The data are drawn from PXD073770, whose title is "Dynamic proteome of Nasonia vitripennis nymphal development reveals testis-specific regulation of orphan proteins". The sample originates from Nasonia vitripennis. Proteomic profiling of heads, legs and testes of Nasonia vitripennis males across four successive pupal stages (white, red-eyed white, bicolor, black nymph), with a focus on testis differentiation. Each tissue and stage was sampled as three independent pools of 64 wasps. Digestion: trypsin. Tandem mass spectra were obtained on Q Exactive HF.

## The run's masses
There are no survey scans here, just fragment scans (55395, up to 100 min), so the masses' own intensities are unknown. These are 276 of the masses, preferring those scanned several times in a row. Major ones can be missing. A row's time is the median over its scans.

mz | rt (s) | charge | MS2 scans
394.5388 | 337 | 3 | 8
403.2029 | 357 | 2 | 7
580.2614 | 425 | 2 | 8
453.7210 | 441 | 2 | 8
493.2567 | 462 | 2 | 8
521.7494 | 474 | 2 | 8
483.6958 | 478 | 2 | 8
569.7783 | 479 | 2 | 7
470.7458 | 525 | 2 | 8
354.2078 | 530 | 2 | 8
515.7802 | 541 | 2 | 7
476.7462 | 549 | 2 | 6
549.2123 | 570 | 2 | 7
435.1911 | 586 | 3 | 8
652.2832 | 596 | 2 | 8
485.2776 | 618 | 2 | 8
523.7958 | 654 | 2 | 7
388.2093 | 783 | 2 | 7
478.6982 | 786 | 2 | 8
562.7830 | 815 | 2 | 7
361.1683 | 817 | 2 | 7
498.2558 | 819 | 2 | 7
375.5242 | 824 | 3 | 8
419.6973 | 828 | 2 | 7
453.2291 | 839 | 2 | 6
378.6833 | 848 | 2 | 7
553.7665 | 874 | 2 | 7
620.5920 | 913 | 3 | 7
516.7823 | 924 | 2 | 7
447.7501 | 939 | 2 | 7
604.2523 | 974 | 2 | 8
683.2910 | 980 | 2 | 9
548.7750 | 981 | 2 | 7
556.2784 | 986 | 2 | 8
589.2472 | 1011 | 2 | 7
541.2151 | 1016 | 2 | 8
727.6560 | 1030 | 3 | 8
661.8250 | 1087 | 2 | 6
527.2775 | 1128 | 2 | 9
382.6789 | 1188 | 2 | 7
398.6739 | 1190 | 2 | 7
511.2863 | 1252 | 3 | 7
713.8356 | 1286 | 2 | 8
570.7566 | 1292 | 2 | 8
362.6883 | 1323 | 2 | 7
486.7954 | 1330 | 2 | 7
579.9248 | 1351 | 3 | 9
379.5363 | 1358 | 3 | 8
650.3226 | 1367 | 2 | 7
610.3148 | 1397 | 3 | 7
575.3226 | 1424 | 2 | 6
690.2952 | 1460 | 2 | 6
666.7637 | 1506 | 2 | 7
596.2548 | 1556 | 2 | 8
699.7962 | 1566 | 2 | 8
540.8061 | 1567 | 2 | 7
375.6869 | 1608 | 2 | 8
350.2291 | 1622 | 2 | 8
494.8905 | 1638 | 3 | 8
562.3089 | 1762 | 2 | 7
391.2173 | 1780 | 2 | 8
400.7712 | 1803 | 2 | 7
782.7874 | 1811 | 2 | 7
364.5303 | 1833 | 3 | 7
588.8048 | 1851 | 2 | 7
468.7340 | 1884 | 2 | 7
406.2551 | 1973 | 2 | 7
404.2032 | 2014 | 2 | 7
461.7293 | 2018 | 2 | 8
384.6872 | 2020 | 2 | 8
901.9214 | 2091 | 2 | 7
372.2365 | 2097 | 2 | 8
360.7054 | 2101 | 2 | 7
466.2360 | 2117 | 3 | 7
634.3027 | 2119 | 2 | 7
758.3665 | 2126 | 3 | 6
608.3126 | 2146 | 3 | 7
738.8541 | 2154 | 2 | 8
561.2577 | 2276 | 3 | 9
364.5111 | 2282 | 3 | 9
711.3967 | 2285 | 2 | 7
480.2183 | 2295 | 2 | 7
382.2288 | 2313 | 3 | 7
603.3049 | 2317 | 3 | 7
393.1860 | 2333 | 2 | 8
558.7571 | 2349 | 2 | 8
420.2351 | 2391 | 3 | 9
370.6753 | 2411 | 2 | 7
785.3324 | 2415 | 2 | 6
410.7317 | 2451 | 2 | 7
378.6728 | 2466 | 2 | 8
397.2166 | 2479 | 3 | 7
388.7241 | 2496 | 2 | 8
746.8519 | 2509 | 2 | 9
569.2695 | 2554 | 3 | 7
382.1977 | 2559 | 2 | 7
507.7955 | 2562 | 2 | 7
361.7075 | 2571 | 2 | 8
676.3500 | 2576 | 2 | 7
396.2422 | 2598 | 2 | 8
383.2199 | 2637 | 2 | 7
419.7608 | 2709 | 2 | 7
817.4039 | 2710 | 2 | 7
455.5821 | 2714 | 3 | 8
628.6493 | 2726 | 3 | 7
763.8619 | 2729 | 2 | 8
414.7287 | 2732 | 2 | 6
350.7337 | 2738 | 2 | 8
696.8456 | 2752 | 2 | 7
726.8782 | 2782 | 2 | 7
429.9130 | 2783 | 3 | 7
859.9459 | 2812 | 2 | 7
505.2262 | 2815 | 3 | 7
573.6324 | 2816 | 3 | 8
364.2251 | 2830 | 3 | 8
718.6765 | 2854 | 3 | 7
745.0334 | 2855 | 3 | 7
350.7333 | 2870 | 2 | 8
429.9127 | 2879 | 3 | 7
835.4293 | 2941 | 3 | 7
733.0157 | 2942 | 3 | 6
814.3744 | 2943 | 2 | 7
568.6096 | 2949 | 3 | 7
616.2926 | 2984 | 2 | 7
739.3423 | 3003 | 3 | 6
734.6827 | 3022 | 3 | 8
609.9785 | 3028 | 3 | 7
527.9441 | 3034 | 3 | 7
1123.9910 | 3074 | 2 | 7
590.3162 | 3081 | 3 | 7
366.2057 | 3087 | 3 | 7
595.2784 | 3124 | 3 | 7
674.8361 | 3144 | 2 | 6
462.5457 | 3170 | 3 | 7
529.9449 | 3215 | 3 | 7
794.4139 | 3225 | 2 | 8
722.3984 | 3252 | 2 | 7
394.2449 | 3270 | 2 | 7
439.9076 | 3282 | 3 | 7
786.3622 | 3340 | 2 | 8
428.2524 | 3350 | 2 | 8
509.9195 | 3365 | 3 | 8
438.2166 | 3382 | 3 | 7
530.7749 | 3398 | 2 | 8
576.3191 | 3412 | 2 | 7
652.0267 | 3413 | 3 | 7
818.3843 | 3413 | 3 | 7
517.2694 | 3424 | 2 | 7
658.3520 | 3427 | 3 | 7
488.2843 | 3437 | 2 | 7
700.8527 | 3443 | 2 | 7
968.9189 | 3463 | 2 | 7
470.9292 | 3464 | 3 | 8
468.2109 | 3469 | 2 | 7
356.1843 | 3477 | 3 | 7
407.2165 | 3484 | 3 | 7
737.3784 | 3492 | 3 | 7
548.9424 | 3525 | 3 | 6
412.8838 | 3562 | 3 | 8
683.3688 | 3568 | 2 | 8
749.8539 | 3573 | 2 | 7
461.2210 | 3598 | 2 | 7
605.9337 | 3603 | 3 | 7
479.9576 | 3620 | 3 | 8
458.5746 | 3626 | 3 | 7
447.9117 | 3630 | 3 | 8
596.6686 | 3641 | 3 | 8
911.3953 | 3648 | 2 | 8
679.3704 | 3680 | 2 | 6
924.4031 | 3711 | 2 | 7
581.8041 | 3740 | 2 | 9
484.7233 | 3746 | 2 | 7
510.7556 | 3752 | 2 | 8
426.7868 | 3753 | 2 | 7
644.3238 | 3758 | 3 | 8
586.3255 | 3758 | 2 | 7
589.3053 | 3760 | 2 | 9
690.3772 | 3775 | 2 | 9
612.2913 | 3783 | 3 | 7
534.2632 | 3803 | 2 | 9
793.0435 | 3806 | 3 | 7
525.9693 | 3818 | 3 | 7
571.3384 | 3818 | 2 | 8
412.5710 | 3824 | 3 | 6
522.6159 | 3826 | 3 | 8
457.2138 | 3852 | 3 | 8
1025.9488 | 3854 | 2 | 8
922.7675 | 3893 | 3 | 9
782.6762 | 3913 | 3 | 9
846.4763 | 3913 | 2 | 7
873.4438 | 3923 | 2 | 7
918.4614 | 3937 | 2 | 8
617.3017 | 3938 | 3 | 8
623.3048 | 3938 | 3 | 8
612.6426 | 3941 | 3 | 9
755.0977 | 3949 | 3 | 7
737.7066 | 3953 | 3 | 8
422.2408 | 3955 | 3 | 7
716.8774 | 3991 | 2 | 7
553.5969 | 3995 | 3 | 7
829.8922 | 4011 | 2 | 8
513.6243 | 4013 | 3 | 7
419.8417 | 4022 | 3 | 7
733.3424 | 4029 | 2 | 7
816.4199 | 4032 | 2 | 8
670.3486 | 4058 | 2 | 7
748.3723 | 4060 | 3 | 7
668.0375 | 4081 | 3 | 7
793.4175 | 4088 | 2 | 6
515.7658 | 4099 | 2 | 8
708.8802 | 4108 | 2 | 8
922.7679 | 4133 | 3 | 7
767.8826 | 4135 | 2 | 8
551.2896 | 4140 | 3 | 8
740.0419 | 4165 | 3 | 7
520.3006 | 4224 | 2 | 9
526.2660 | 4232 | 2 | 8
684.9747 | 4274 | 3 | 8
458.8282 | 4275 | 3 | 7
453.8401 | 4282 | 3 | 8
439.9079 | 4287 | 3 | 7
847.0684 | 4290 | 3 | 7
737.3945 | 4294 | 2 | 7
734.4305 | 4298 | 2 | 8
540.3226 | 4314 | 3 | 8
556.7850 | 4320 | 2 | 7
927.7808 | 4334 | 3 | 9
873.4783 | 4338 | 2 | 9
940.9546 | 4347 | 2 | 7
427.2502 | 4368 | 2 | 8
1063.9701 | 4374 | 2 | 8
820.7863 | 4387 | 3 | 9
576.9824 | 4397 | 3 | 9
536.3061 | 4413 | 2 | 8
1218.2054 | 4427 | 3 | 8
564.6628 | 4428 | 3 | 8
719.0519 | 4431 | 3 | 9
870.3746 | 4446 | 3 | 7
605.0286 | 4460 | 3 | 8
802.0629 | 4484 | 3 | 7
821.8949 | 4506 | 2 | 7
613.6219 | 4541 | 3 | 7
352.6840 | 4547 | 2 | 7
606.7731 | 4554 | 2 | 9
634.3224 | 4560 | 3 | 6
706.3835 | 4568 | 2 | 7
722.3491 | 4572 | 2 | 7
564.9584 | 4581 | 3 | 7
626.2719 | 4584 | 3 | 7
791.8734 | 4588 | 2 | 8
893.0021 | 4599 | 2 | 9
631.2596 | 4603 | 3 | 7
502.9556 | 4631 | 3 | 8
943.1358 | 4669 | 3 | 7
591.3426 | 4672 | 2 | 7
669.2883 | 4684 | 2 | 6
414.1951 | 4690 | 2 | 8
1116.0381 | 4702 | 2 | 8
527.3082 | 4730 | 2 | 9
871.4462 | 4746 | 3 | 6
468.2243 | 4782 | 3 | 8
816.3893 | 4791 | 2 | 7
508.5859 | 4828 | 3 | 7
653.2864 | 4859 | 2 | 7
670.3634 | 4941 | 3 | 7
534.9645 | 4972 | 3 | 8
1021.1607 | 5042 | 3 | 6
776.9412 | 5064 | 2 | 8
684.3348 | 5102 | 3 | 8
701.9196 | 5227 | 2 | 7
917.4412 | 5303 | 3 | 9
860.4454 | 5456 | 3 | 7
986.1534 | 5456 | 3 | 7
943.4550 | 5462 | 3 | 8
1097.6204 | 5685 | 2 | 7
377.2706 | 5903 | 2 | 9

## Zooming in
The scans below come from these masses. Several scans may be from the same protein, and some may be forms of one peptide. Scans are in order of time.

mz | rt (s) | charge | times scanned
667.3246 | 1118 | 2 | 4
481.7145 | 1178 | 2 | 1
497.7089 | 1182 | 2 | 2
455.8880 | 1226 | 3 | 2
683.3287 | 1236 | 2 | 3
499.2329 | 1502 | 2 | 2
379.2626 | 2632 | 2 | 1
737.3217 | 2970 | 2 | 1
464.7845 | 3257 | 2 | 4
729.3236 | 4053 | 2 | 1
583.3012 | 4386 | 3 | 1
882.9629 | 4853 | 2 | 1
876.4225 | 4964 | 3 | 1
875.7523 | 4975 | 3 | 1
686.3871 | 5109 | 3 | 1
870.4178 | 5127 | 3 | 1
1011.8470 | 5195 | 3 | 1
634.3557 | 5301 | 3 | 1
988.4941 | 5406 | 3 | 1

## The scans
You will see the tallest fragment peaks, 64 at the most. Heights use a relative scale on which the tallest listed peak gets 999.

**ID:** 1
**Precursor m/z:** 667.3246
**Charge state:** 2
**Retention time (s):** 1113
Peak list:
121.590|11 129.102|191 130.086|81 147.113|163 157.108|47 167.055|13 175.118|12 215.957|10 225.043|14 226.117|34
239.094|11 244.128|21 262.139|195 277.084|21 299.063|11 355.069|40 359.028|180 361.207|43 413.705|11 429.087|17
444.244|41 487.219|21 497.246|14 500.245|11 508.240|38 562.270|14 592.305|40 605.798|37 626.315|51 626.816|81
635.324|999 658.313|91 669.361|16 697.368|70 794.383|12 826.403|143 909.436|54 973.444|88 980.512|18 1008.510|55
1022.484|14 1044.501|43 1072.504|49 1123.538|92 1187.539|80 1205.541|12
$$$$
Putative peptide: RPNESLEM(+15.99)VDK
ID confidence: very strong, 99%
Protein: Uncharacterized protein (A0A7M7TCT7)
Marked peaks:
| m/z | ion |
|---|---|
| 129.102 | y1-H2O |
| 130.086 | y1-NH3 |
| 147.113 | y1 |
| 244.128 | y2-H2O |
| 262.139 | y2 |
| 361.207 | y3 |
| 413.705 | b7(2+) |
| 444.244 | y4-CH4SO |
| 487.219 | b8(2+) |
| 497.246 | b4 |
| 508.240 | y4 |
| 635.324 | parent-CH4SO(2+) |
| 658.313 | parent-H2O(2+) |
| 669.361 | a6 |
| 697.368 | b6 |
| 826.403 | b7 |
| 909.436 | b8-CH4SO |
| 973.444 | b8 |
| 1008.510 | b9-CH4SO |
| 1072.504 | b9 |
| 1123.538 | b10-CH4SO |
| 1187.539 | b10 |

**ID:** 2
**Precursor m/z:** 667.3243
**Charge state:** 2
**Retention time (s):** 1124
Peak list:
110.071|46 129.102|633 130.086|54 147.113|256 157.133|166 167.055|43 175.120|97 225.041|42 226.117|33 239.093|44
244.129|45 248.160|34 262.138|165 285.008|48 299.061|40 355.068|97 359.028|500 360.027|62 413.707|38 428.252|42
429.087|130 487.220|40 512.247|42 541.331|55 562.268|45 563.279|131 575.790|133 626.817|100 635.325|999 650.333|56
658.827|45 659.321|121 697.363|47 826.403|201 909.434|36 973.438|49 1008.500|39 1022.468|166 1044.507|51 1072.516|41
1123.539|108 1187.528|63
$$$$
Same precursor as scan 1 and at about the same time. The peaks in common include scan 1's b7, b7(2+), b8, b8(2+), b9, b10, y1 and y2.
Putative peptide: RPNESLEM(+15.99)VDK
ID confidence: very strong, 99%
Protein: Uncharacterized protein (A0A7M7TCT7)
Marked peaks:
| m/z | ion |
|---|---|
| 129.102 | y1-H2O |
| 130.086 | y1-NH3 |
| 147.113 | y1 |
| 244.129 | y2-H2O |
| 262.138 | y2 |
| 413.707 | b7(2+) |
| 487.220 | b8(2+) |
| 635.325 | parent-CH4SO(2+) |
| 697.363 | b6 |
| 826.403 | b7 |
| 909.434 | b8-CH4SO |
| 973.438 | b8 |
| 1044.507 | a9 |
| 1072.516 | b9 |
| 1123.539 | b10-CH4SO |
| 1187.528 | b10 |

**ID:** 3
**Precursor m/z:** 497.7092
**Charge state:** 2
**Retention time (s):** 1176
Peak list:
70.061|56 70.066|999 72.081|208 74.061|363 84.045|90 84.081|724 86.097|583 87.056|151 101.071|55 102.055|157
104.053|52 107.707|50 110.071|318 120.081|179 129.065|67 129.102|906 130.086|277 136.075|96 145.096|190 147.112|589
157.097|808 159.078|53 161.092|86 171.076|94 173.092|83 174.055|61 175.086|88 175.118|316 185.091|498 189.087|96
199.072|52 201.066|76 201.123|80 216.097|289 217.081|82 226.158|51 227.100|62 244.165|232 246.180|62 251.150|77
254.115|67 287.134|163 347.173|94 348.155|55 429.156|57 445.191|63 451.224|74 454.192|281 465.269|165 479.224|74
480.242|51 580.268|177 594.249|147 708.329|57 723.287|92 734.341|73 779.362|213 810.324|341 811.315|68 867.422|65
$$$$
Putative peptide: SPSEDNW(+31.99)K
ID confidence: strong, 90%
Protein: Uncharacterized protein (A0A7M7TCT7)
Marked peaks:
| m/z | ion |
|---|---|
| 70.066 | P immonium |
| 84.045 | E-H2O immonium |
| 84.081 | K-NH3 immonium |
| 87.056 | N immonium |
| 102.055 | E immonium |
| 129.102 | y1-H2O |
| 130.086 | y1-NH3 |
| 147.112 | y1 |
| 157.097 | a2 |
| 185.091 | b2 |
| 254.115 | b3-H2O |
| 347.173 | y2-H2O |
| 348.155 | y2-NH3 |
| 445.191 | y7-H2O(2+) |
| 454.192 | y7(2+) |
| 479.224 | y3 |
| 594.249 | y4 |
| 723.287 | y5 |
| 810.324 | y6 |

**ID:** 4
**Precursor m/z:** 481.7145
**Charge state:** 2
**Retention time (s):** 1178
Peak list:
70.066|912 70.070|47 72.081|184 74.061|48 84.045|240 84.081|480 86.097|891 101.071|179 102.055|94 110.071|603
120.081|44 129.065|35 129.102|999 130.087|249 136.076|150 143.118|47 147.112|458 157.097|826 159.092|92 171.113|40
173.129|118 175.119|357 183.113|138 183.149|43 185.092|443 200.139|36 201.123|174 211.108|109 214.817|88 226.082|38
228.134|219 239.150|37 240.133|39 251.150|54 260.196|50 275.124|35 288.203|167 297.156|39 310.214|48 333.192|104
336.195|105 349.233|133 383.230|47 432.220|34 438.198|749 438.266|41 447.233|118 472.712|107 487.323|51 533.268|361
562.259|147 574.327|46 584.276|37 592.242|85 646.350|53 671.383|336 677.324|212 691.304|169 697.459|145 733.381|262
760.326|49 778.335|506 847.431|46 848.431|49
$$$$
Against scan 3, the neutral mass is about 31.99 Da lighter. The peaks in common include that scan's b2 and y1. Moved by the same mass, divided by the ion's charge: scan 3's y3 to 447.233, y4 to 562.259, y5 to 691.304, y6 to 778.335, y7(2+) to 438.198.
Putative peptide: SPSEDNWK
ID confidence: very strong, 99%
Protein: Uncharacterized protein (A0A7M7TCT7)
Marked peaks:
| m/z | ion |
|---|---|
| 70.066 | P immonium |
| 84.045 | E-H2O immonium |
| 84.081 | K-NH3 immonium |
| 102.055 | E immonium |
| 129.102 | y1-H2O |
| 130.087 | y1-NH3 |
| 147.112 | y1 |
| 157.097 | a2 |
| 159.092 | W immonium |
| 185.092 | b2 |
| 333.192 | y2 |
| 438.198 | y7(2+) |
| 447.233 | y3 |
| 472.712 | parent-H2O(2+) |
| 562.259 | y4 |
| 691.304 | y5 |
| 760.326 | y6-H2O |
| 778.335 | y6 |
Likely co-fragmented peptide: LNSITQER (2+), giving y1 175.119, b2 228.134, y3 432.220, y4 533.268, y5 646.350, y6 733.381, y7 847.431

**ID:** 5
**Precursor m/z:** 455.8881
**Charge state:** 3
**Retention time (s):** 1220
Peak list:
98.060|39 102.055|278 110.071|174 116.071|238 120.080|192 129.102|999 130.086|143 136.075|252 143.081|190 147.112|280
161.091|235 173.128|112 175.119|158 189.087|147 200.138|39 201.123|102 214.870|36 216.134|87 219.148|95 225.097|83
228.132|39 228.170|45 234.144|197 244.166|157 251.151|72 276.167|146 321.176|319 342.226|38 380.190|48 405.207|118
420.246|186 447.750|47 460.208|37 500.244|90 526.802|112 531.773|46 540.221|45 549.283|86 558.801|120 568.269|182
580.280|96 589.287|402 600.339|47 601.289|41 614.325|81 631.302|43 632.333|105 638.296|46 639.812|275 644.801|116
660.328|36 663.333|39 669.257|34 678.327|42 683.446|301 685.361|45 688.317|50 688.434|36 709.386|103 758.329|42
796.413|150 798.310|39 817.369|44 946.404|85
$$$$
Putative peptide: STDRLDEEVSSK
ID confidence: very strong, 99%
Protein: Uncharacterized protein (A0A7M7TCT7)
Marked peaks:
| m/z | ion |
|---|---|
| 102.055 | E immonium |
| 129.102 | y1-H2O |
| 130.086 | y1-NH3 |
| 147.112 | y1 |
| 161.091 | y3(2+) |
| 189.087 | b2 |
| 216.134 | y2-H2O |
| 234.144 | y2 |
| 321.176 | y3 |
| 420.246 | y4 |
| 460.208 | b4 |
| 500.244 | internal DRLD |
| 531.773 | y9(2+) |
| 549.283 | y5 |
| 580.280 | y10-H2O(2+) |
| 589.287 | y10(2+) |
| 631.302 | y11-NH3(2+) |
| 639.812 | y11(2+) |
| 660.328 | y6-H2O |
| 678.327 | y6 |
| 688.317 | b6 |
| 817.369 | b7 |
| 946.404 | b8 |

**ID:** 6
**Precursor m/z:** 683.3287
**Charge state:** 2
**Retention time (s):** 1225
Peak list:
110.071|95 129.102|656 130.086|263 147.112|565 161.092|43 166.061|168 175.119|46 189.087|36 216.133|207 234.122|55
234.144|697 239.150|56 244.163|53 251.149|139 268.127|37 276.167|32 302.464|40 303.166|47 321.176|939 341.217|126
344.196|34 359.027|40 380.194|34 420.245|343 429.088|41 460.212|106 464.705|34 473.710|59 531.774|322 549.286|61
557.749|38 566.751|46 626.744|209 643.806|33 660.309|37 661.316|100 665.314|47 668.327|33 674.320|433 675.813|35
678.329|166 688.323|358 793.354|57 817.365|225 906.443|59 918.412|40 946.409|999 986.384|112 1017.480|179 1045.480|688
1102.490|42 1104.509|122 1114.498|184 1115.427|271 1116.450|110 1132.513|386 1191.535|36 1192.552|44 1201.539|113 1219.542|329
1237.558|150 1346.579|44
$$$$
Same neutral mass as scan 5, in a different charge state and at about the same time. Recurring here: that scan's b8, y1, y2, y3, y4, y5, y6 and y9(2+).
Putative peptide: STDRLDEEVSSK
ID confidence: very strong, 99%
Protein: Uncharacterized protein (A0A7M7TCT7)
Marked peaks:
| m/z | ion |
|---|---|
| 129.102 | y1-H2O |
| 130.086 | y1-NH3 |
| 147.112 | y1 |
| 161.092 | a2 |
| 189.087 | b2 |
| 216.133 | y2-H2O |
| 234.144 | y2 |
| 303.166 | y3-H2O |
| 321.176 | y3 |
| 420.245 | y4 |
| 460.212 | b4 |
| 464.705 | b8-H2O(2+) |
| 473.710 | b8(2+) |
| 531.774 | y9(2+) |
| 549.286 | y5 |
| 557.749 | b10-H2O(2+) |
| 674.320 | parent-H2O(2+) |
| 678.329 | y6 |
| 688.323 | b6 |
| 793.354 | y7 |
| 817.365 | b7 |
| 906.443 | y8 |
| 918.412 | a8 |
| 946.409 | b8 |
| 1017.480 | a9 |
| 1045.480 | b9 |
| 1104.509 | a10 |
| 1114.498 | b10-H2O |
| 1132.513 | b10 |
| 1201.539 | b11-H2O |
| 1219.542 | b11 |

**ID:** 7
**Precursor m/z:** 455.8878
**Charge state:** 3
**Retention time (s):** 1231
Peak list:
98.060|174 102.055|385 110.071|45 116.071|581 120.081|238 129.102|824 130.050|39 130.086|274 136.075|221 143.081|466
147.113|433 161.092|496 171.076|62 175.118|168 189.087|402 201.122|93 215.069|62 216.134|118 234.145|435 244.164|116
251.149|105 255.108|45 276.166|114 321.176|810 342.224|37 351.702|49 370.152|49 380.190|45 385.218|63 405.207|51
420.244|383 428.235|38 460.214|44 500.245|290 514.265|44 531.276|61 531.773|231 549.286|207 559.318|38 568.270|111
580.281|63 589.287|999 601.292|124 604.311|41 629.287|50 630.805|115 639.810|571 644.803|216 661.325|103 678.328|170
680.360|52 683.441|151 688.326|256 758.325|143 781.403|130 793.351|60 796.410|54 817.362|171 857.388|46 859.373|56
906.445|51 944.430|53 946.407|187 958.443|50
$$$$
Same precursor as scan 5 and at about the same time. Shared peaks include scan 5's y3, y3(2+), y4, y5, y6, y9(2+), y10(2+) and y11(2+).
Putative peptide: STDRLDEEVSSK
ID confidence: very strong, 99%
Protein: Uncharacterized protein (A0A7M7TCT7)
Marked peaks:
| m/z | ion |
|---|---|
| 102.055 | E immonium |
| 129.102 | y1-H2O |
| 130.086 | y1-NH3 |
| 147.113 | y1 |
| 161.092 | y3(2+) |
| 171.076 | b2-H2O |
| 189.087 | b2 |
| 216.134 | y2-H2O |
| 234.145 | y2 |
| 321.176 | y3 |
| 385.218 | internal DRL |
| 420.244 | y4 |
| 460.214 | b4 |
| 500.245 | internal DRLD |
| 514.265 | internal RLDE |
| 531.276 | y5-H2O |
| 531.773 | y9(2+) |
| 549.286 | y5 |
| 580.281 | y10-H2O(2+) |
| 589.287 | y10(2+) |
| 630.805 | y11-H2O(2+) |
| 639.810 | y11(2+) |
| 678.328 | y6 |
| 688.326 | b6 |
| 793.351 | y7 |
| 817.362 | b7 |
| 906.445 | y8 |
| 946.407 | b8 |

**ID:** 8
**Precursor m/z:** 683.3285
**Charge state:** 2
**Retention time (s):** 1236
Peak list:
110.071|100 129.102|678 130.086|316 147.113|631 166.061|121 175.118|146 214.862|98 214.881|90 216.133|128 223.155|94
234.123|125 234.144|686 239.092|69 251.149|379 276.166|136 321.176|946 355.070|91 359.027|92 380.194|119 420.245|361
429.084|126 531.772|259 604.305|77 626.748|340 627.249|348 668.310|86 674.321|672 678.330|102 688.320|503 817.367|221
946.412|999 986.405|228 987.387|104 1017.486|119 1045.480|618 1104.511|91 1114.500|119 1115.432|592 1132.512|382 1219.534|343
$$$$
The same neutral mass as scan 5, at another charge and at about the same time. Shared peaks include scan 5's b7, b8, y1, y2, y3, y4, y6 and y9(2+).
Putative peptide: STDRLDEEVSSK
ID confidence: very strong, 99%
Protein: Uncharacterized protein (A0A7M7TCT7)
Marked peaks:
| m/z | ion |
|---|---|
| 129.102 | y1-H2O |
| 130.086 | y1-NH3 |
| 147.113 | y1 |
| 216.133 | y2-H2O |
| 234.144 | y2 |
| 321.176 | y3 |
| 420.245 | y4 |
| 531.772 | y9(2+) |
| 674.321 | parent-H2O(2+) |
| 678.330 | y6 |
| 688.320 | b6 |
| 817.367 | b7 |
| 946.412 | b8 |
| 1017.486 | a9 |
| 1045.480 | b9 |
| 1104.511 | a10 |
| 1114.500 | b10-H2O |
| 1132.512 | b10 |
| 1219.534 | b11 |

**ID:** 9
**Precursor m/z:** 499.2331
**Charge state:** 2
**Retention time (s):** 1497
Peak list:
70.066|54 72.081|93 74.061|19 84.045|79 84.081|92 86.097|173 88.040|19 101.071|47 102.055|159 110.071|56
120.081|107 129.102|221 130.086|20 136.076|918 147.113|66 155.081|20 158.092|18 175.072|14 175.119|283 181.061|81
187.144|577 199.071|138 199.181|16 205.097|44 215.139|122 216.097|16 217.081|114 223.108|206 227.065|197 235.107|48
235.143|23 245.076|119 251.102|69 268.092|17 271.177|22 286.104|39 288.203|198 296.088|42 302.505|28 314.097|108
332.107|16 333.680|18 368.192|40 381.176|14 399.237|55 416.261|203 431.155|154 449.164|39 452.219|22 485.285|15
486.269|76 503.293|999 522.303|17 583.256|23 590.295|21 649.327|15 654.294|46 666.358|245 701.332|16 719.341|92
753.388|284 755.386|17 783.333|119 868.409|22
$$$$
Putative peptide: EDSYSQLR
ID confidence: very strong, 99%
Protein: Uncharacterized protein (A0A7M7TCT7)
Marked peaks:
| m/z | ion |
|---|---|
| 84.045 | E-H2O immonium |
| 86.097 | L/I immonium |
| 88.040 | D immonium |
| 101.071 | Q immonium |
| 102.055 | a1 |
| 136.076 | Y immonium |
| 158.092 | y1-NH3 |
| 175.119 | y1 |
| 216.097 | internal SQ |
| 217.081 | a2 |
| 223.108 | internal SY-CO |
| 227.065 | b2-H2O |
| 245.076 | b2 |
| 251.102 | internal SY |
| 271.177 | y2-NH3 |
| 288.203 | y2 |
| 314.097 | b3-H2O |
| 332.107 | b3 |
| 333.680 | y5(2+) |
| 368.192 | y6-H2O(2+) |
| 399.237 | y3-NH3 |
| 416.261 | y3 |
| 485.285 | y4-H2O |
| 486.269 | y4-NH3 |
| 503.293 | y4 |
| 649.327 | y5-NH3 |
| 666.358 | y5 |
| 753.388 | y6 |
| 868.409 | y7 |

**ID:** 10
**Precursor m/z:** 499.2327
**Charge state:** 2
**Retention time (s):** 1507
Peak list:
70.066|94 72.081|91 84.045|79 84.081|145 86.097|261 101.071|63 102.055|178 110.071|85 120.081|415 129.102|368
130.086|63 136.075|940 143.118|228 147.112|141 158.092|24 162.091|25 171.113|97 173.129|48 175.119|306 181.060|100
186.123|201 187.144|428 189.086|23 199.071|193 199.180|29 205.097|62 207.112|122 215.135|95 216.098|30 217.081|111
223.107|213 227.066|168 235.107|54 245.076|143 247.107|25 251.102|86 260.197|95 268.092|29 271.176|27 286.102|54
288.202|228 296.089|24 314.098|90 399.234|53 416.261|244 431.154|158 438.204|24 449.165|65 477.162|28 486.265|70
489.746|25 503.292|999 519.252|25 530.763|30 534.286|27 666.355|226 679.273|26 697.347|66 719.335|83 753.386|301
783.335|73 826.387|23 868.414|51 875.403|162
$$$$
Same precursor as scan 9 and at about the same time. Shared peaks include scan 9's b2, y1, y2, y3, y4, y5, y6 and y7.
Putative peptide: EDSYSQLR
ID confidence: very strong, 99%
Protein: Uncharacterized protein (A0A7M7TCT7)
Marked peaks:
| m/z | ion |
|---|---|
| 84.045 | E-H2O immonium |
| 86.097 | L/I immonium |
| 101.071 | Q immonium |
| 102.055 | a1 |
| 136.075 | Y immonium |
| 158.092 | y1-NH3 |
| 175.119 | y1 |
| 216.098 | internal SQ |
| 217.081 | a2 |
| 223.107 | internal SY-CO |
| 227.066 | b2-H2O |
| 245.076 | b2 |
| 251.102 | internal SY |
| 271.176 | y2-NH3 |
| 288.202 | y2 |
| 314.098 | b3-H2O |
| 399.234 | y3-NH3 |
| 416.261 | y3 |
| 477.162 | b4-H2O |
| 486.265 | y4-NH3 |
| 503.292 | y4 |
| 666.355 | y5 |
| 753.386 | y6 |
| 868.414 | y7 |

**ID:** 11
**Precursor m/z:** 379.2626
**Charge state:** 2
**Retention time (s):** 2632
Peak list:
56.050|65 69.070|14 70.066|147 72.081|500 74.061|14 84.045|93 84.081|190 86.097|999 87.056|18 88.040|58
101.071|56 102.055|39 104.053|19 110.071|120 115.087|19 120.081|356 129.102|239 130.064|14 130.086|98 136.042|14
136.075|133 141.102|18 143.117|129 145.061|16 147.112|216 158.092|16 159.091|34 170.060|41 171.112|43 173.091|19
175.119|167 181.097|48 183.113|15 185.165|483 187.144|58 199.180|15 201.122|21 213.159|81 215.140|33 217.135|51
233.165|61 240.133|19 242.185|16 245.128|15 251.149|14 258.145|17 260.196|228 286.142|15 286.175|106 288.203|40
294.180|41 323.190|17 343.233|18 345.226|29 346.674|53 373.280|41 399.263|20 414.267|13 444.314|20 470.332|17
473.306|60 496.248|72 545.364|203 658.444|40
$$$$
Putative peptide: VITAILK
ID confidence: strong, 95%
Protein: Uncharacterized protein (A0A7M7TCT7)
Marked peaks:
| m/z | ion |
|---|---|
| 72.081 | V immonium |
| 74.061 | T immonium |
| 84.081 | K-NH3 immonium |
| 86.097 | L/I immonium |
| 129.102 | y1-H2O |
| 130.086 | y1-NH3 |
| 147.112 | y1 |
| 173.091 | internal TA |
| 185.165 | a2 |
| 187.144 | internal IT-CO |
| 213.159 | b2 |
| 215.140 | internal IT |
| 242.185 | y2-H2O |
| 260.196 | y2 |
| 286.175 | internal ITA |
| 373.280 | y3 |
| 444.314 | y4 |
| 545.364 | y5 |
| 658.444 | y6 |

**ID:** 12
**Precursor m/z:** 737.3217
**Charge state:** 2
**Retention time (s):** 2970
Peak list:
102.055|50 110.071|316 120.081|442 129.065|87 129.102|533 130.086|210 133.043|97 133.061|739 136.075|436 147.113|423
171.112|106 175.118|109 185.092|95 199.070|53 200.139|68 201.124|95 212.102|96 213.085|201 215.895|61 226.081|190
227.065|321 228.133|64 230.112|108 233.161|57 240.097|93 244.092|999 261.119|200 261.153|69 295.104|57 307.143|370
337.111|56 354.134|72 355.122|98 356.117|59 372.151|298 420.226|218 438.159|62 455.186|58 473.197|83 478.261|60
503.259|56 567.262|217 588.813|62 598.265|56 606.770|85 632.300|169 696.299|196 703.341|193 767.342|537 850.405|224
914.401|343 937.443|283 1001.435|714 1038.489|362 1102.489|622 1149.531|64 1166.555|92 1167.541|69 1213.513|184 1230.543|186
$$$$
Putative peptide: DQQTSFAEM(+15.99)LC(+57.02)K
ID confidence: very strong, 99%
Protein: Uncharacterized protein (A0A7M7TCT7)
Marked peaks:
| m/z | ion |
|---|---|
| 102.055 | E immonium |
| 120.081 | F immonium |
| 129.102 | y1-H2O |
| 130.086 | y1-NH3 |
| 133.043 | C(cam) immonium |
| 147.113 | y1 |
| 212.102 | internal QT-H2O |
| 226.081 | b2-H2O |
| 227.065 | b2-NH3 |
| 230.112 | internal QT |
| 244.092 | b2 |
| 307.143 | y2 |
| 355.122 | b3-NH3 |
| 372.151 | b3 |
| 420.226 | y3 |
| 455.186 | b4-H2O |
| 473.197 | b4 |
| 503.259 | y4-CH4SO |
| 567.262 | y4 |
| 606.770 | y10-H2O(2+) |
| 632.300 | y5-CH4SO |
| 696.299 | y5 |
| 703.341 | y6-CH4SO |
| 767.342 | y6 |
| 850.405 | y7-CH4SO |
| 914.401 | y7 |
| 937.443 | y8-CH4SO |
| 1001.435 | y8 |
| 1038.489 | y9-CH4SO |
| 1102.489 | y9 |
| 1213.513 | y10-NH3 |
| 1230.543 | y10 |

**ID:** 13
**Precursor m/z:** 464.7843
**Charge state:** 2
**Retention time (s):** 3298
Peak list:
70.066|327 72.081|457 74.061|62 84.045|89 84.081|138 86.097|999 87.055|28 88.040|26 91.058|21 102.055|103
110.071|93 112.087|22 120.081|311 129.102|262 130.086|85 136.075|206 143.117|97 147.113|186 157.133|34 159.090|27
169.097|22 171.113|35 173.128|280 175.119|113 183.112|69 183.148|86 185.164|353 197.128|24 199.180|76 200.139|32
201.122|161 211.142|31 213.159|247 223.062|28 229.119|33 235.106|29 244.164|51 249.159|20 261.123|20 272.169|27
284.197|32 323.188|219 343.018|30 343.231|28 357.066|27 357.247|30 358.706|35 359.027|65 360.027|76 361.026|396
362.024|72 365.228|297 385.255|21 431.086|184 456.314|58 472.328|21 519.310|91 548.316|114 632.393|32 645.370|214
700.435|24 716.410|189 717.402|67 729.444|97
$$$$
Putative peptide: LVAPYLPR
ID confidence: very strong, 99%
Protein: Uncharacterized protein (A0A7M7TCT7)
Marked peaks:
| m/z | ion |
|---|---|
| 70.066 | P immonium |
| 72.081 | V immonium |
| 86.097 | L/I immonium |
| 112.087 | R-NH3 immonium |
| 136.075 | Y immonium |
| 143.117 | internal VA-CO |
| 169.097 | internal AP |
| 171.113 | internal VA |
| 175.119 | y1 |
| 183.148 | internal LP-CO |
| 185.164 | a2 |
| 211.142 | internal LP |
| 213.159 | b2 |
| 261.123 | internal PY |
| 272.169 | y2 |
| 284.197 | b3 |
| 323.188 | y5(2+) |
| 358.706 | y6(2+) |
| 385.255 | y3 |
| 548.316 | y4 |
| 645.370 | y5 |
| 716.410 | y6 |

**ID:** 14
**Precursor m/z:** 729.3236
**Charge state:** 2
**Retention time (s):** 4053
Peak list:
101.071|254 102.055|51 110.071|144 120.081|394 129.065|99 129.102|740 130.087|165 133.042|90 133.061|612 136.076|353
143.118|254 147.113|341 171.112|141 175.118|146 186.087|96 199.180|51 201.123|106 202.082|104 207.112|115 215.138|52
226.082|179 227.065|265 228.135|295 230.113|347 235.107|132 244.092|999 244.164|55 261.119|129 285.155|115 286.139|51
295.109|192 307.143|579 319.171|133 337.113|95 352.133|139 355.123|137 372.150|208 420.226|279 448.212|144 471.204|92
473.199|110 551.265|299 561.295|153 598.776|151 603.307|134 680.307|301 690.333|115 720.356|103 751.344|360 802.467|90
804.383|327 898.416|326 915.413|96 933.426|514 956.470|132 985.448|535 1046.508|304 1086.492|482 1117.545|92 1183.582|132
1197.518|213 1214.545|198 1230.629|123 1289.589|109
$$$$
Compared with scan 12, the neutral mass is about 16.00 Da lighter. The peaks in common include that scan's b2, b3, b4, y1, y2 and y3. Shifted by that mass: scan 12's y4 to 551.265, y5 to 680.307, y6 to 751.344, y7 to 898.416, y8 to 985.448.
Putative peptide: DQQTSFAEMLC(+57.02)K
ID confidence: very strong, 99%
Protein: Uncharacterized protein (A0A7M7TCT7)
Marked peaks:
| m/z | ion |
|---|---|
| 101.071 | Q immonium |
| 102.055 | E immonium |
| 120.081 | F immonium |
| 129.102 | y1-H2O |
| 130.087 | y1-NH3 |
| 133.042 | C(cam) immonium |
| 147.113 | y1 |
| 207.112 | internal SF-CO |
| 226.082 | b2-H2O |
| 227.065 | b2-NH3 |
| 230.113 | internal QT |
| 235.107 | internal SF |
| 244.092 | b2 |
| 307.143 | y2 |
| 355.123 | b3-NH3 |
| 372.150 | b3 |
| 420.226 | y3 |
| 473.199 | b4 |
| 551.265 | y4 |
| 598.776 | y10-H2O(2+) |
| 680.307 | y5 |
| 751.344 | y6 |
| 898.416 | y7 |
| 985.448 | y8 |
| 1086.492 | y9 |
| 1197.518 | y10-NH3 |
| 1214.545 | y10 |

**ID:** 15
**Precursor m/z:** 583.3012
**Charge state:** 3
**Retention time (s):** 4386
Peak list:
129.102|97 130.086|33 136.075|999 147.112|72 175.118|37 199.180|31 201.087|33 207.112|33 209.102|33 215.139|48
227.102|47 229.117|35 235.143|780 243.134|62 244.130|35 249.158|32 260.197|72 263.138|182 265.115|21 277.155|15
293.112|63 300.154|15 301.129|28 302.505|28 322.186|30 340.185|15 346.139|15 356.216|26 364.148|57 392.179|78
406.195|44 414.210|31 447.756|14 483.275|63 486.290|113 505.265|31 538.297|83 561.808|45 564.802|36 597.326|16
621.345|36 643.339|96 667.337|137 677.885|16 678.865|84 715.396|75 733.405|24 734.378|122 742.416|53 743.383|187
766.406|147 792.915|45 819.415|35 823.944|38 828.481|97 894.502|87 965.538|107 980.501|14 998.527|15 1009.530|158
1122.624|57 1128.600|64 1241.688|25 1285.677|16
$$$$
Putative peptide: YVEAYLDKVESLYR
ID confidence: very strong, 99%
Protein: Uncharacterized protein (A0A7M7TCT7)
Marked peaks:
| m/z | ion |
|---|---|
| 136.075 | Y immonium |
| 175.118 | y1 |
| 201.087 | internal EA |
| 229.117 | internal VE |
| 235.143 | a2 |
| 244.130 | internal DK |
| 249.158 | internal YL-CO |
| 263.138 | b2 |
| 277.155 | internal YL |
| 300.154 | internal VEA |
| 346.139 | internal EAY-H2O |
| 364.148 | internal EAY |
| 392.179 | b3 |
| 447.756 | y7(2+) |
| 505.265 | y8(2+) |
| 538.297 | y4 |
| 561.808 | y9(2+) |
| 643.339 | y10(2+) |
| 667.337 | y5 |
| 678.865 | y11(2+) |
| 734.378 | y12-H2O(2+) |
| 743.383 | y12(2+) |
| 766.406 | y6 |
| 792.915 | y13(2+) |
| 894.502 | y7 |
| 1009.530 | y8 |
| 1122.624 | y9 |
| 1285.677 | y10 |
Likely co-fragmented peptide: VYEILYHLTQPEIK (3+), giving y1 147.112, y2 260.197, y4 486.290, y6 715.396, y7 828.481, y8 965.538, y9 1128.600, y10 1241.688

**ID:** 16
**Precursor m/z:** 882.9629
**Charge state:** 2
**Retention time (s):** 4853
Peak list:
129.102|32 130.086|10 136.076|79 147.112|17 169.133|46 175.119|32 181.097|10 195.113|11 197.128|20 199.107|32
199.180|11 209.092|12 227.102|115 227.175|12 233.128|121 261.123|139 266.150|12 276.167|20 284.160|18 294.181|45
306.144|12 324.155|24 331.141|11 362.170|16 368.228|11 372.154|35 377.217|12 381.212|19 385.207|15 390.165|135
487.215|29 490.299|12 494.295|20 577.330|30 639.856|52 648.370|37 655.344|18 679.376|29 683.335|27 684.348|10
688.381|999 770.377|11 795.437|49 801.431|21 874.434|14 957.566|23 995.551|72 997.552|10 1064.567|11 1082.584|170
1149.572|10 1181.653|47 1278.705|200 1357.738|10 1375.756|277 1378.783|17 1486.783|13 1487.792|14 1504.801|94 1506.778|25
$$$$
Putative peptide: YPEPPVSLSFASTLTR
ID confidence: very strong, 99%
Protein: Uncharacterized protein (A0A7M7TCT7)
Marked peaks:
| m/z | ion |
|---|---|
| 136.076 | Y immonium |
| 169.133 | internal PV-CO |
| 175.119 | y1 |
| 195.113 | internal PP |
| 197.128 | internal PV |
| 199.107 | internal PE-CO |
| 209.092 | internal PE-H2O |
| 227.102 | internal PE |
| 233.128 | a2 |
| 261.123 | b2 |
| 266.150 | internal PVS-H2O |
| 276.167 | y2 |
| 284.160 | internal PVS |
| 294.181 | internal PPV |
| 306.144 | internal SFA |
| 324.155 | internal PEP |
| 362.170 | a3 |
| 372.154 | b3-H2O |
| 381.212 | internal PPVS |
| 390.165 | b3 |
| 487.215 | b4 |
| 490.299 | y4 |
| 494.295 | internal PPVSL |
| 577.330 | y5 |
| 639.856 | y12(2+) |
| 648.370 | y6 |
| 655.344 | a6 |
| 679.376 | y13-H2O(2+) |
| 683.335 | b6 |
| 688.381 | y13(2+) |
| 770.377 | b7 |
| 795.437 | y7 |
| 801.431 | y15(2+) |
| 995.551 | y9 |
| 1064.567 | y10-H2O |
| 1082.584 | y10 |
| 1181.653 | y11 |
| 1278.705 | y12 |
| 1357.738 | y13-H2O |
| 1375.756 | y13 |
| 1486.783 | y14-H2O |
| 1487.792 | y14-H2O isotope |
| 1504.801 | y14 |

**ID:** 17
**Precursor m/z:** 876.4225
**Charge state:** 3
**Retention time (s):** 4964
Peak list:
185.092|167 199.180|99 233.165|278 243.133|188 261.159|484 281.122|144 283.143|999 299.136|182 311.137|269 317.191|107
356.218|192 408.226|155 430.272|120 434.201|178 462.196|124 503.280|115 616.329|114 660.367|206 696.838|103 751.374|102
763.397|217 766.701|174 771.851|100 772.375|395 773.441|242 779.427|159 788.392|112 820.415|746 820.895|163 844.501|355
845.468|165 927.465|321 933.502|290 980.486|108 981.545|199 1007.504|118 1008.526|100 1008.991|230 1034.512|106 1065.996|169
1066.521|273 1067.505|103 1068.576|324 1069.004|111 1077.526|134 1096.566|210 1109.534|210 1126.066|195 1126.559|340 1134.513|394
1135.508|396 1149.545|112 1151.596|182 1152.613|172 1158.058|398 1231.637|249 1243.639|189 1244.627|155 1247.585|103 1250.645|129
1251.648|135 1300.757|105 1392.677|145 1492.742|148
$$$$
Putative peptide: FYPSNYTLM(+15.99)NFYSHALTEIAAR picked at isotope +2
ID confidence: very strong, 99%
Protein: Uncharacterized protein (A0A7M7TCT7)
Marked peaks:
| m/z | ion |
|---|---|
| 281.122 | internal PSN-H2O |
| 283.143 | a2 |
| 299.136 | internal PSN |
| 311.137 | b2 |
| 317.191 | y3 |
| 430.272 | y4 |
| 462.196 | internal YPSN |
| 616.329 | y11(2+) |
| 660.367 | y6 |
| 772.375 | y20(3+) |
| 773.441 | y7 |
| 844.501 | y8 |
| 927.465 | y16(2+) |
| 981.545 | y9 |
| 1008.991 | y17(2+) |
| 1068.576 | y10 |
| 1077.526 | y19-CH4SO(2+) |
| 1109.534 | y19(2+) |
| 1149.545 | y20-NH3(2+) |
| 1158.058 | y20(2+) |
| 1231.637 | y11 |
| 1492.742 | y13 |

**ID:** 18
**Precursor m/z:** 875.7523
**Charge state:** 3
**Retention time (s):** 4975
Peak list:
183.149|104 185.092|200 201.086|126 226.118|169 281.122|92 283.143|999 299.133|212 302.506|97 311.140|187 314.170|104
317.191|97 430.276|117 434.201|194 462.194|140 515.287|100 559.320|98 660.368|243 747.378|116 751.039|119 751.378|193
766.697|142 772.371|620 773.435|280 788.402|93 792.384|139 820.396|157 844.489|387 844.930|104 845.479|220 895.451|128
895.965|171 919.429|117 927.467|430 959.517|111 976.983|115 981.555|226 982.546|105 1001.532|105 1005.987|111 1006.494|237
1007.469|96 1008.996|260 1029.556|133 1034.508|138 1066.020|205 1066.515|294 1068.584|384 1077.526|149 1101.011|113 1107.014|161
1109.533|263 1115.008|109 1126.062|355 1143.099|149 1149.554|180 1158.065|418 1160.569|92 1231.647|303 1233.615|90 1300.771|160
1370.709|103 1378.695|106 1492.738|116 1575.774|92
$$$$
Putative peptide: FYPSNYTLM(+15.99)NFYSHALTEIAAR
ID confidence: very strong, 99%
Protein: Uncharacterized protein (A0A7M7TCT7)
Marked peaks:
| m/z | ion |
|---|---|
| 185.092 | internal PS |
| 283.143 | a2 |
| 299.133 | internal PSN |
| 311.140 | b2 |
| 314.170 | internal EIA |
| 317.191 | y3 |
| 430.276 | y4 |
| 559.320 | y5 |
| 660.368 | y6 |
| 772.371 | y20(3+) |
| 788.402 | y14-CH4SO(2+) |
| 820.396 | y14(2+) |
| 844.489 | y8 |
| 927.467 | y16(2+) |
| 981.555 | y9 |
| 1008.996 | y17(2+) |
| 1066.020 | y18(2+) |
| 1066.515 | y18(2+) isotope |
| 1068.584 | y10 |
| 1101.011 | y19-NH3(2+) |
| 1109.533 | y19(2+) |
| 1126.062 | y20-CH4SO(2+) |
| 1149.554 | y20-NH3(2+) |
| 1158.065 | y20(2+) |
| 1231.647 | y11 |
| 1378.695 | y12 |
| 1492.738 | y13 |

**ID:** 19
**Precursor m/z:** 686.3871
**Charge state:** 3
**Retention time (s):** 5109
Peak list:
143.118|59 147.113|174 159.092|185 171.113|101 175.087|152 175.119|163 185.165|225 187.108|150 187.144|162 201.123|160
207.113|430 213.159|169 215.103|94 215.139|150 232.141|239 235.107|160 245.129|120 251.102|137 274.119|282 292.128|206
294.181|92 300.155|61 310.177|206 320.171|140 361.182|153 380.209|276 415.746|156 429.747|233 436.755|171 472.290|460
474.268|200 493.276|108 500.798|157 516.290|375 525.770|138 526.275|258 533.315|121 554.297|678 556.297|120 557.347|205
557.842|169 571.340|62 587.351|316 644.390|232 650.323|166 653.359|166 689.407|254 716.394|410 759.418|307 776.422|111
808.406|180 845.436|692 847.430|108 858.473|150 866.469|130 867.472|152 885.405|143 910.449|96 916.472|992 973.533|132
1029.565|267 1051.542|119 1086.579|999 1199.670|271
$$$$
Putative peptide: RYPVKDVLGLAEELLEGR
ID confidence: very strong, 99%
Protein: Uncharacterized protein (A0A7M7TCT7)
Marked peaks:
| m/z | ion |
|---|---|
| 143.118 | internal LG-CO |
| 171.113 | internal LG |
| 175.119 | y1 |
| 185.165 | internal VL-CO |
| 187.108 | internal DV-CO |
| 213.159 | internal VL |
| 215.103 | internal DV |
| 232.141 | y2 |
| 294.181 | y5(2+) |
| 300.155 | internal LEG |
| 320.171 | b2 |
| 361.182 | y3 |
| 380.209 | b6(2+) |
| 429.747 | b7(2+) |
| 474.268 | y4 |
| 516.290 | b4 |
| 571.340 | b10(2+) |
| 587.351 | y5 |
| 644.390 | b5 |
| 716.394 | y6 |
| 759.418 | b6 |
| 845.436 | y7 |
| 858.473 | b7 |
| 916.472 | y8 |
| 1029.565 | y9 |
| 1086.579 | y10 |
| 1199.670 | y11 |

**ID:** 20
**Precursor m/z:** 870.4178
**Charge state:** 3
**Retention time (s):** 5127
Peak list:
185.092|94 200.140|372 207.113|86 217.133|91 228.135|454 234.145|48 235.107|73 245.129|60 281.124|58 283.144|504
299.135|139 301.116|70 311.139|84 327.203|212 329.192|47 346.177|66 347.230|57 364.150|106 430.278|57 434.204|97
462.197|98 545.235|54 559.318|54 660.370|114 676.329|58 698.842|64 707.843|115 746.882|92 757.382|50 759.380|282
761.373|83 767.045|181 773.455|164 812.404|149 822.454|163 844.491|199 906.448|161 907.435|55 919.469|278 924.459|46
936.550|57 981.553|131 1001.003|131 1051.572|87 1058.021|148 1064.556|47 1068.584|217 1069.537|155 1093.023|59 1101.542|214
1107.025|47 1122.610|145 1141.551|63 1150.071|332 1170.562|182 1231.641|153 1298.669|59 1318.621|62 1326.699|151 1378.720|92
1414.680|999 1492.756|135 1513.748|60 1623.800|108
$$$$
Against scan 18, this peptide measures about 16.00 Da lighter. Recurring here: that scan's y5, y6, y8, y9, y10, y11, y12 and y13. Shifted by that mass, divided by the ion's charge: scan 18's y14(2+) to 812.404, y16(2+) to 919.469, y17(2+) to 1001.003, y18(2+) to 1058.021, y19(2+) to 1101.542.
Putative peptide: FYPSNYTLMNFYSHALTEIAAR
ID confidence: very strong, 99%
Protein: Uncharacterized protein (A0A7M7TCT7)
Marked peaks:
| m/z | ion |
|---|---|
| 281.124 | internal PSN-H2O |
| 283.144 | a2 |
| 299.135 | internal PSN |
| 311.139 | b2 |
| 430.278 | y4 |
| 462.197 | internal YPSN |
| 559.318 | y5 |
| 660.370 | y6 |
| 676.329 | internal PSNYTL |
| 746.882 | y13(2+) |
| 767.045 | y20(3+) |
| 773.455 | y7 |
| 812.404 | y14(2+) |
| 844.491 | y8 |
| 919.469 | y16(2+) |
| 981.553 | y9 |
| 1001.003 | y17(2+) |
| 1058.021 | y18(2+) |
| 1068.584 | y10 |
| 1093.023 | y19-NH3(2+) |
| 1101.542 | y19(2+) |
| 1141.551 | y20-NH3(2+) |
| 1150.071 | y20(2+) |
| 1231.641 | y11 |
| 1378.720 | y12 |
| 1492.756 | y13 |
| 1623.800 | y14 |
Likely co-fragmented peptide: NIVPFTYFPFGEGPR (2+), giving b2 228.135, b3 327.203, y3 329.192, y7 759.380, y8 906.448, y10 1170.562, y12 1414.680, y13 1513.748

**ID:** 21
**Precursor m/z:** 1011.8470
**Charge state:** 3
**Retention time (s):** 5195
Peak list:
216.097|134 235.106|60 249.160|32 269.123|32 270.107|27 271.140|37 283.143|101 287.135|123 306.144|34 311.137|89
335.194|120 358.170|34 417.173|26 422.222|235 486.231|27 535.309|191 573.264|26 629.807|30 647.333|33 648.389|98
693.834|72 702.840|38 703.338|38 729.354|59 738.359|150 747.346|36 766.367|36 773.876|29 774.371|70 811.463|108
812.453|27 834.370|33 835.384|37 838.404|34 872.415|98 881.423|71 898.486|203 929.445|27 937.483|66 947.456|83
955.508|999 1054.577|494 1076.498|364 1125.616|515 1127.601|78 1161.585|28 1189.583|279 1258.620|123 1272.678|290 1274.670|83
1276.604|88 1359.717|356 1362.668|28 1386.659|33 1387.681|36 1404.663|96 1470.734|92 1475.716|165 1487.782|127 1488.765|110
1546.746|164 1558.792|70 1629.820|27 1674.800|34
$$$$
Putative peptide: YFLDAHSLEISQAAQSFAVGSYLLSSTK
ID confidence: very strong, 99%
Protein: Uncharacterized protein (A0A7M7TCT7)
Marked peaks:
| m/z | ion |
|---|---|
| 216.097 | internal SQ |
| 235.106 | internal SF |
| 269.123 | internal SQA-H2O |
| 271.140 | internal QAA |
| 283.143 | a2 |
| 287.135 | internal SQA |
| 306.144 | internal SFA |
| 311.137 | b2 |
| 335.194 | y3 |
| 358.170 | internal SQAA |
| 422.222 | y4 |
| 535.309 | y5 |
| 629.807 | b11-H2O(2+) |
| 648.389 | y6 |
| 693.834 | b12-H2O(2+) |
| 702.840 | b12(2+) |
| 703.338 | b12(2+) isotope |
| 729.354 | b13-H2O(2+) |
| 738.359 | b13(2+) |
| 747.346 | b6 |
| 773.876 | b14(2+) |
| 811.463 | y7 |
| 834.370 | b7 |
| 872.415 | b16-H2O(2+) |
| 881.423 | b16(2+) |
| 898.486 | y8 |
| 929.445 | b8-H2O |
| 937.483 | y9-H2O |
| 947.456 | b8 |
| 955.508 | y9 |
| 1054.577 | y10 |
| 1076.498 | b9 |
| 1125.616 | y11 |
| 1161.585 | a10 |
| 1189.583 | b10 |
| 1258.620 | b11-H2O |
| 1272.678 | y12 |
| 1276.604 | b11 |
| 1359.717 | y13 |
| 1386.659 | b12-H2O |
| 1404.663 | b12 |
| 1470.734 | y14-NH3 |
| 1475.716 | b13 |
| 1487.782 | y14 |
| 1546.746 | b14 |
| 1558.792 | y15 |
| 1629.820 | y16 |
| 1674.800 | b15 |

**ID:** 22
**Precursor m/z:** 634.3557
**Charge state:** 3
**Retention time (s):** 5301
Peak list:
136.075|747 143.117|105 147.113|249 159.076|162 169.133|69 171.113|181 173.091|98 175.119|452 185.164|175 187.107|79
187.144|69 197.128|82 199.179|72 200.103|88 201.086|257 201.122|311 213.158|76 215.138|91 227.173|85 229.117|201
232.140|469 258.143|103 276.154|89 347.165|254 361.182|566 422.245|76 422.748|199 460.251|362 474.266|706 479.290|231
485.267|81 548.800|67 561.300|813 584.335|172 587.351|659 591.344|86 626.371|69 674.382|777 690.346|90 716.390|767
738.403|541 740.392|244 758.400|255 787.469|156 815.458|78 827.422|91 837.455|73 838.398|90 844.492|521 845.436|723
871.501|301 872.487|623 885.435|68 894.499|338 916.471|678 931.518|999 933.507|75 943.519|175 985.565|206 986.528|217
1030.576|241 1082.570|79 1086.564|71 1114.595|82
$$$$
Relative to scan 19, the neutral mass is about 156.09 Da lighter. The peaks in common include that scan's y2, y3, y4, y5, y6, y7, y8 and y10.
Putative peptide: YPVKDVLGLAEELLEGR
ID confidence: strong, 90%
Protein: Uncharacterized protein (A0A7M7TCT7)
Marked peaks:
| m/z | ion |
|---|---|
| 136.075 | Y immonium |
| 143.117 | internal LG-CO |
| 169.133 | internal PV-CO |
| 171.113 | internal LG |
| 173.091 | internal AE-CO |
| 175.119 | y1 |
| 185.164 | internal VL-CO |
| 197.128 | internal PV |
| 199.179 | internal LL-CO |
| 201.086 | internal AE |
| 213.158 | internal VL |
| 227.173 | internal LL |
| 232.140 | y2 |
| 361.182 | y3 |
| 474.266 | y4 |
| 587.351 | y5 |
| 716.390 | y6 |
| 815.458 | b7 |
| 827.422 | y7-H2O |
| 845.436 | y7 |
| 872.487 | b8 |
| 916.471 | y8 |
| 985.565 | b9 |
| 1086.564 | y10 |
Likely co-fragmented peptide: AGKDLVSSLVSGLLTIGDR (3+), giving y3 347.165, y4 460.251, b5 485.267, y5 561.300, b6 584.335, y6 674.382, b8 758.400, y7 787.469, y8 844.492, y9 931.518

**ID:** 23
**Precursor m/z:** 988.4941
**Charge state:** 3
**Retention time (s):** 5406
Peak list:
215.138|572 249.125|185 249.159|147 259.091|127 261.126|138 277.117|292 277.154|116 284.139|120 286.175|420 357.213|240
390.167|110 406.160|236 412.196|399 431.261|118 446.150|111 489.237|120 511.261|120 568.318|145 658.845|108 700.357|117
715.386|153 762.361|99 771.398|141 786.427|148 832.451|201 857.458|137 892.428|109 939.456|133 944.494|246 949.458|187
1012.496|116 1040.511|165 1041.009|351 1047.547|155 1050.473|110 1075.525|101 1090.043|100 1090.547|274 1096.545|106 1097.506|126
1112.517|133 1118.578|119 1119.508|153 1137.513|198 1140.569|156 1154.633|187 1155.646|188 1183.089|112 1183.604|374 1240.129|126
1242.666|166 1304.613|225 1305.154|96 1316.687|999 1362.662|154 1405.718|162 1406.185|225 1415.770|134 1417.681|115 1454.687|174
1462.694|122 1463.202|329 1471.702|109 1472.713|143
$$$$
Putative peptide: M(+15.99)LEVFDGELSPWQVPTAYLAYNLYK
ID confidence: strong, 90%
Protein: Uncharacterized protein (A0A7M7TCT7)
Marked peaks:
| m/z | ion |
|---|---|
| 261.126 | b2 |
| 390.167 | b3 |
| 412.196 | internal PWQ |
| 489.237 | b4 |
| 511.261 | internal PWQV |
| 658.845 | y11(2+) |
| 700.357 | y5 |
| 771.398 | y6 |
| 1047.547 | y8 |
| 1050.473 | b9 |
| 1118.578 | y9 |
| 1119.508 | b10-H2O |
| 1137.513 | b10 |
| 1316.687 | y11 |
| 1415.770 | y12 |

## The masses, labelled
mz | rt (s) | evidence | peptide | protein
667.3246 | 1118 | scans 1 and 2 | RPNESLEM(+15.99)VDK | Uncharacterized protein (A0A7M7TCT7)
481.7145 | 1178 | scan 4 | SPSEDNWK | Uncharacterized protein (A0A7M7TCT7)
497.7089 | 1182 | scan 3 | SPSEDNW(+31.99)K | Uncharacterized protein (A0A7M7TCT7)
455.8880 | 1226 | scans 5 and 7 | STDRLDEEVSSK | Uncharacterized protein (A0A7M7TCT7)
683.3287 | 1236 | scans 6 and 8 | STDRLDEEVSSK | Uncharacterized protein (A0A7M7TCT7)
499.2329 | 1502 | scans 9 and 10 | EDSYSQLR | Uncharacterized protein (A0A7M7TCT7)
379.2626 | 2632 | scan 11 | VITAILK | Uncharacterized protein (A0A7M7TCT7)
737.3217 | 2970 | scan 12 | DQQTSFAEM(+15.99)LC(+57.02)K | Uncharacterized protein (A0A7M7TCT7)
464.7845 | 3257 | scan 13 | LVAPYLPR | Uncharacterized protein (A0A7M7TCT7)
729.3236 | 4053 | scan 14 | DQQTSFAEMLC(+57.02)K | Uncharacterized protein (A0A7M7TCT7)
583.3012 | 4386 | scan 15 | YVEAYLDKVESLYR | Uncharacterized protein (A0A7M7TCT7)
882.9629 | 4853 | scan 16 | YPEPPVSLSFASTLTR | Uncharacterized protein (A0A7M7TCT7)
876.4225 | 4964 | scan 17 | FYPSNYTLM(+15.99)NFYSHALTEIAAR picked at isotope +2 | Uncharacterized protein (A0A7M7TCT7)
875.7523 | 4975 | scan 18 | FYPSNYTLM(+15.99)NFYSHALTEIAAR | Uncharacterized protein (A0A7M7TCT7)
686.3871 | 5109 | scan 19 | RYPVKDVLGLAEELLEGR | Uncharacterized protein (A0A7M7TCT7)
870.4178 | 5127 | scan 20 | FYPSNYTLMNFYSHALTEIAAR | Uncharacterized protein (A0A7M7TCT7)
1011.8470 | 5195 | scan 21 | YFLDAHSLEISQAAQSFAVGSYLLSSTK | Uncharacterized protein (A0A7M7TCT7)
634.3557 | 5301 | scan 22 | YPVKDVLGLAEELLEGR | Uncharacterized protein (A0A7M7TCT7)
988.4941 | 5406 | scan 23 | M(+15.99)LEVFDGELSPWQVPTAYLAYNLYK | Uncharacterized protein (A0A7M7TCT7)

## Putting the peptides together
- Scans 1, 2, 3, 4, 5, 6, 7, 8, 9, 10, 11, 12, 13, 14, 15, 16, 17, 18, 19, 20, 21, 22 and 23: 14 peptides of Uncharacterized protein (A0A7M7TCT7). These scans cover residues 777-784, 810-825, 843-860, 879-890, 912-919, 954-975, 990-1001, 1006-1033, 1042-1048 and 1064-1121 of its 1246 residues.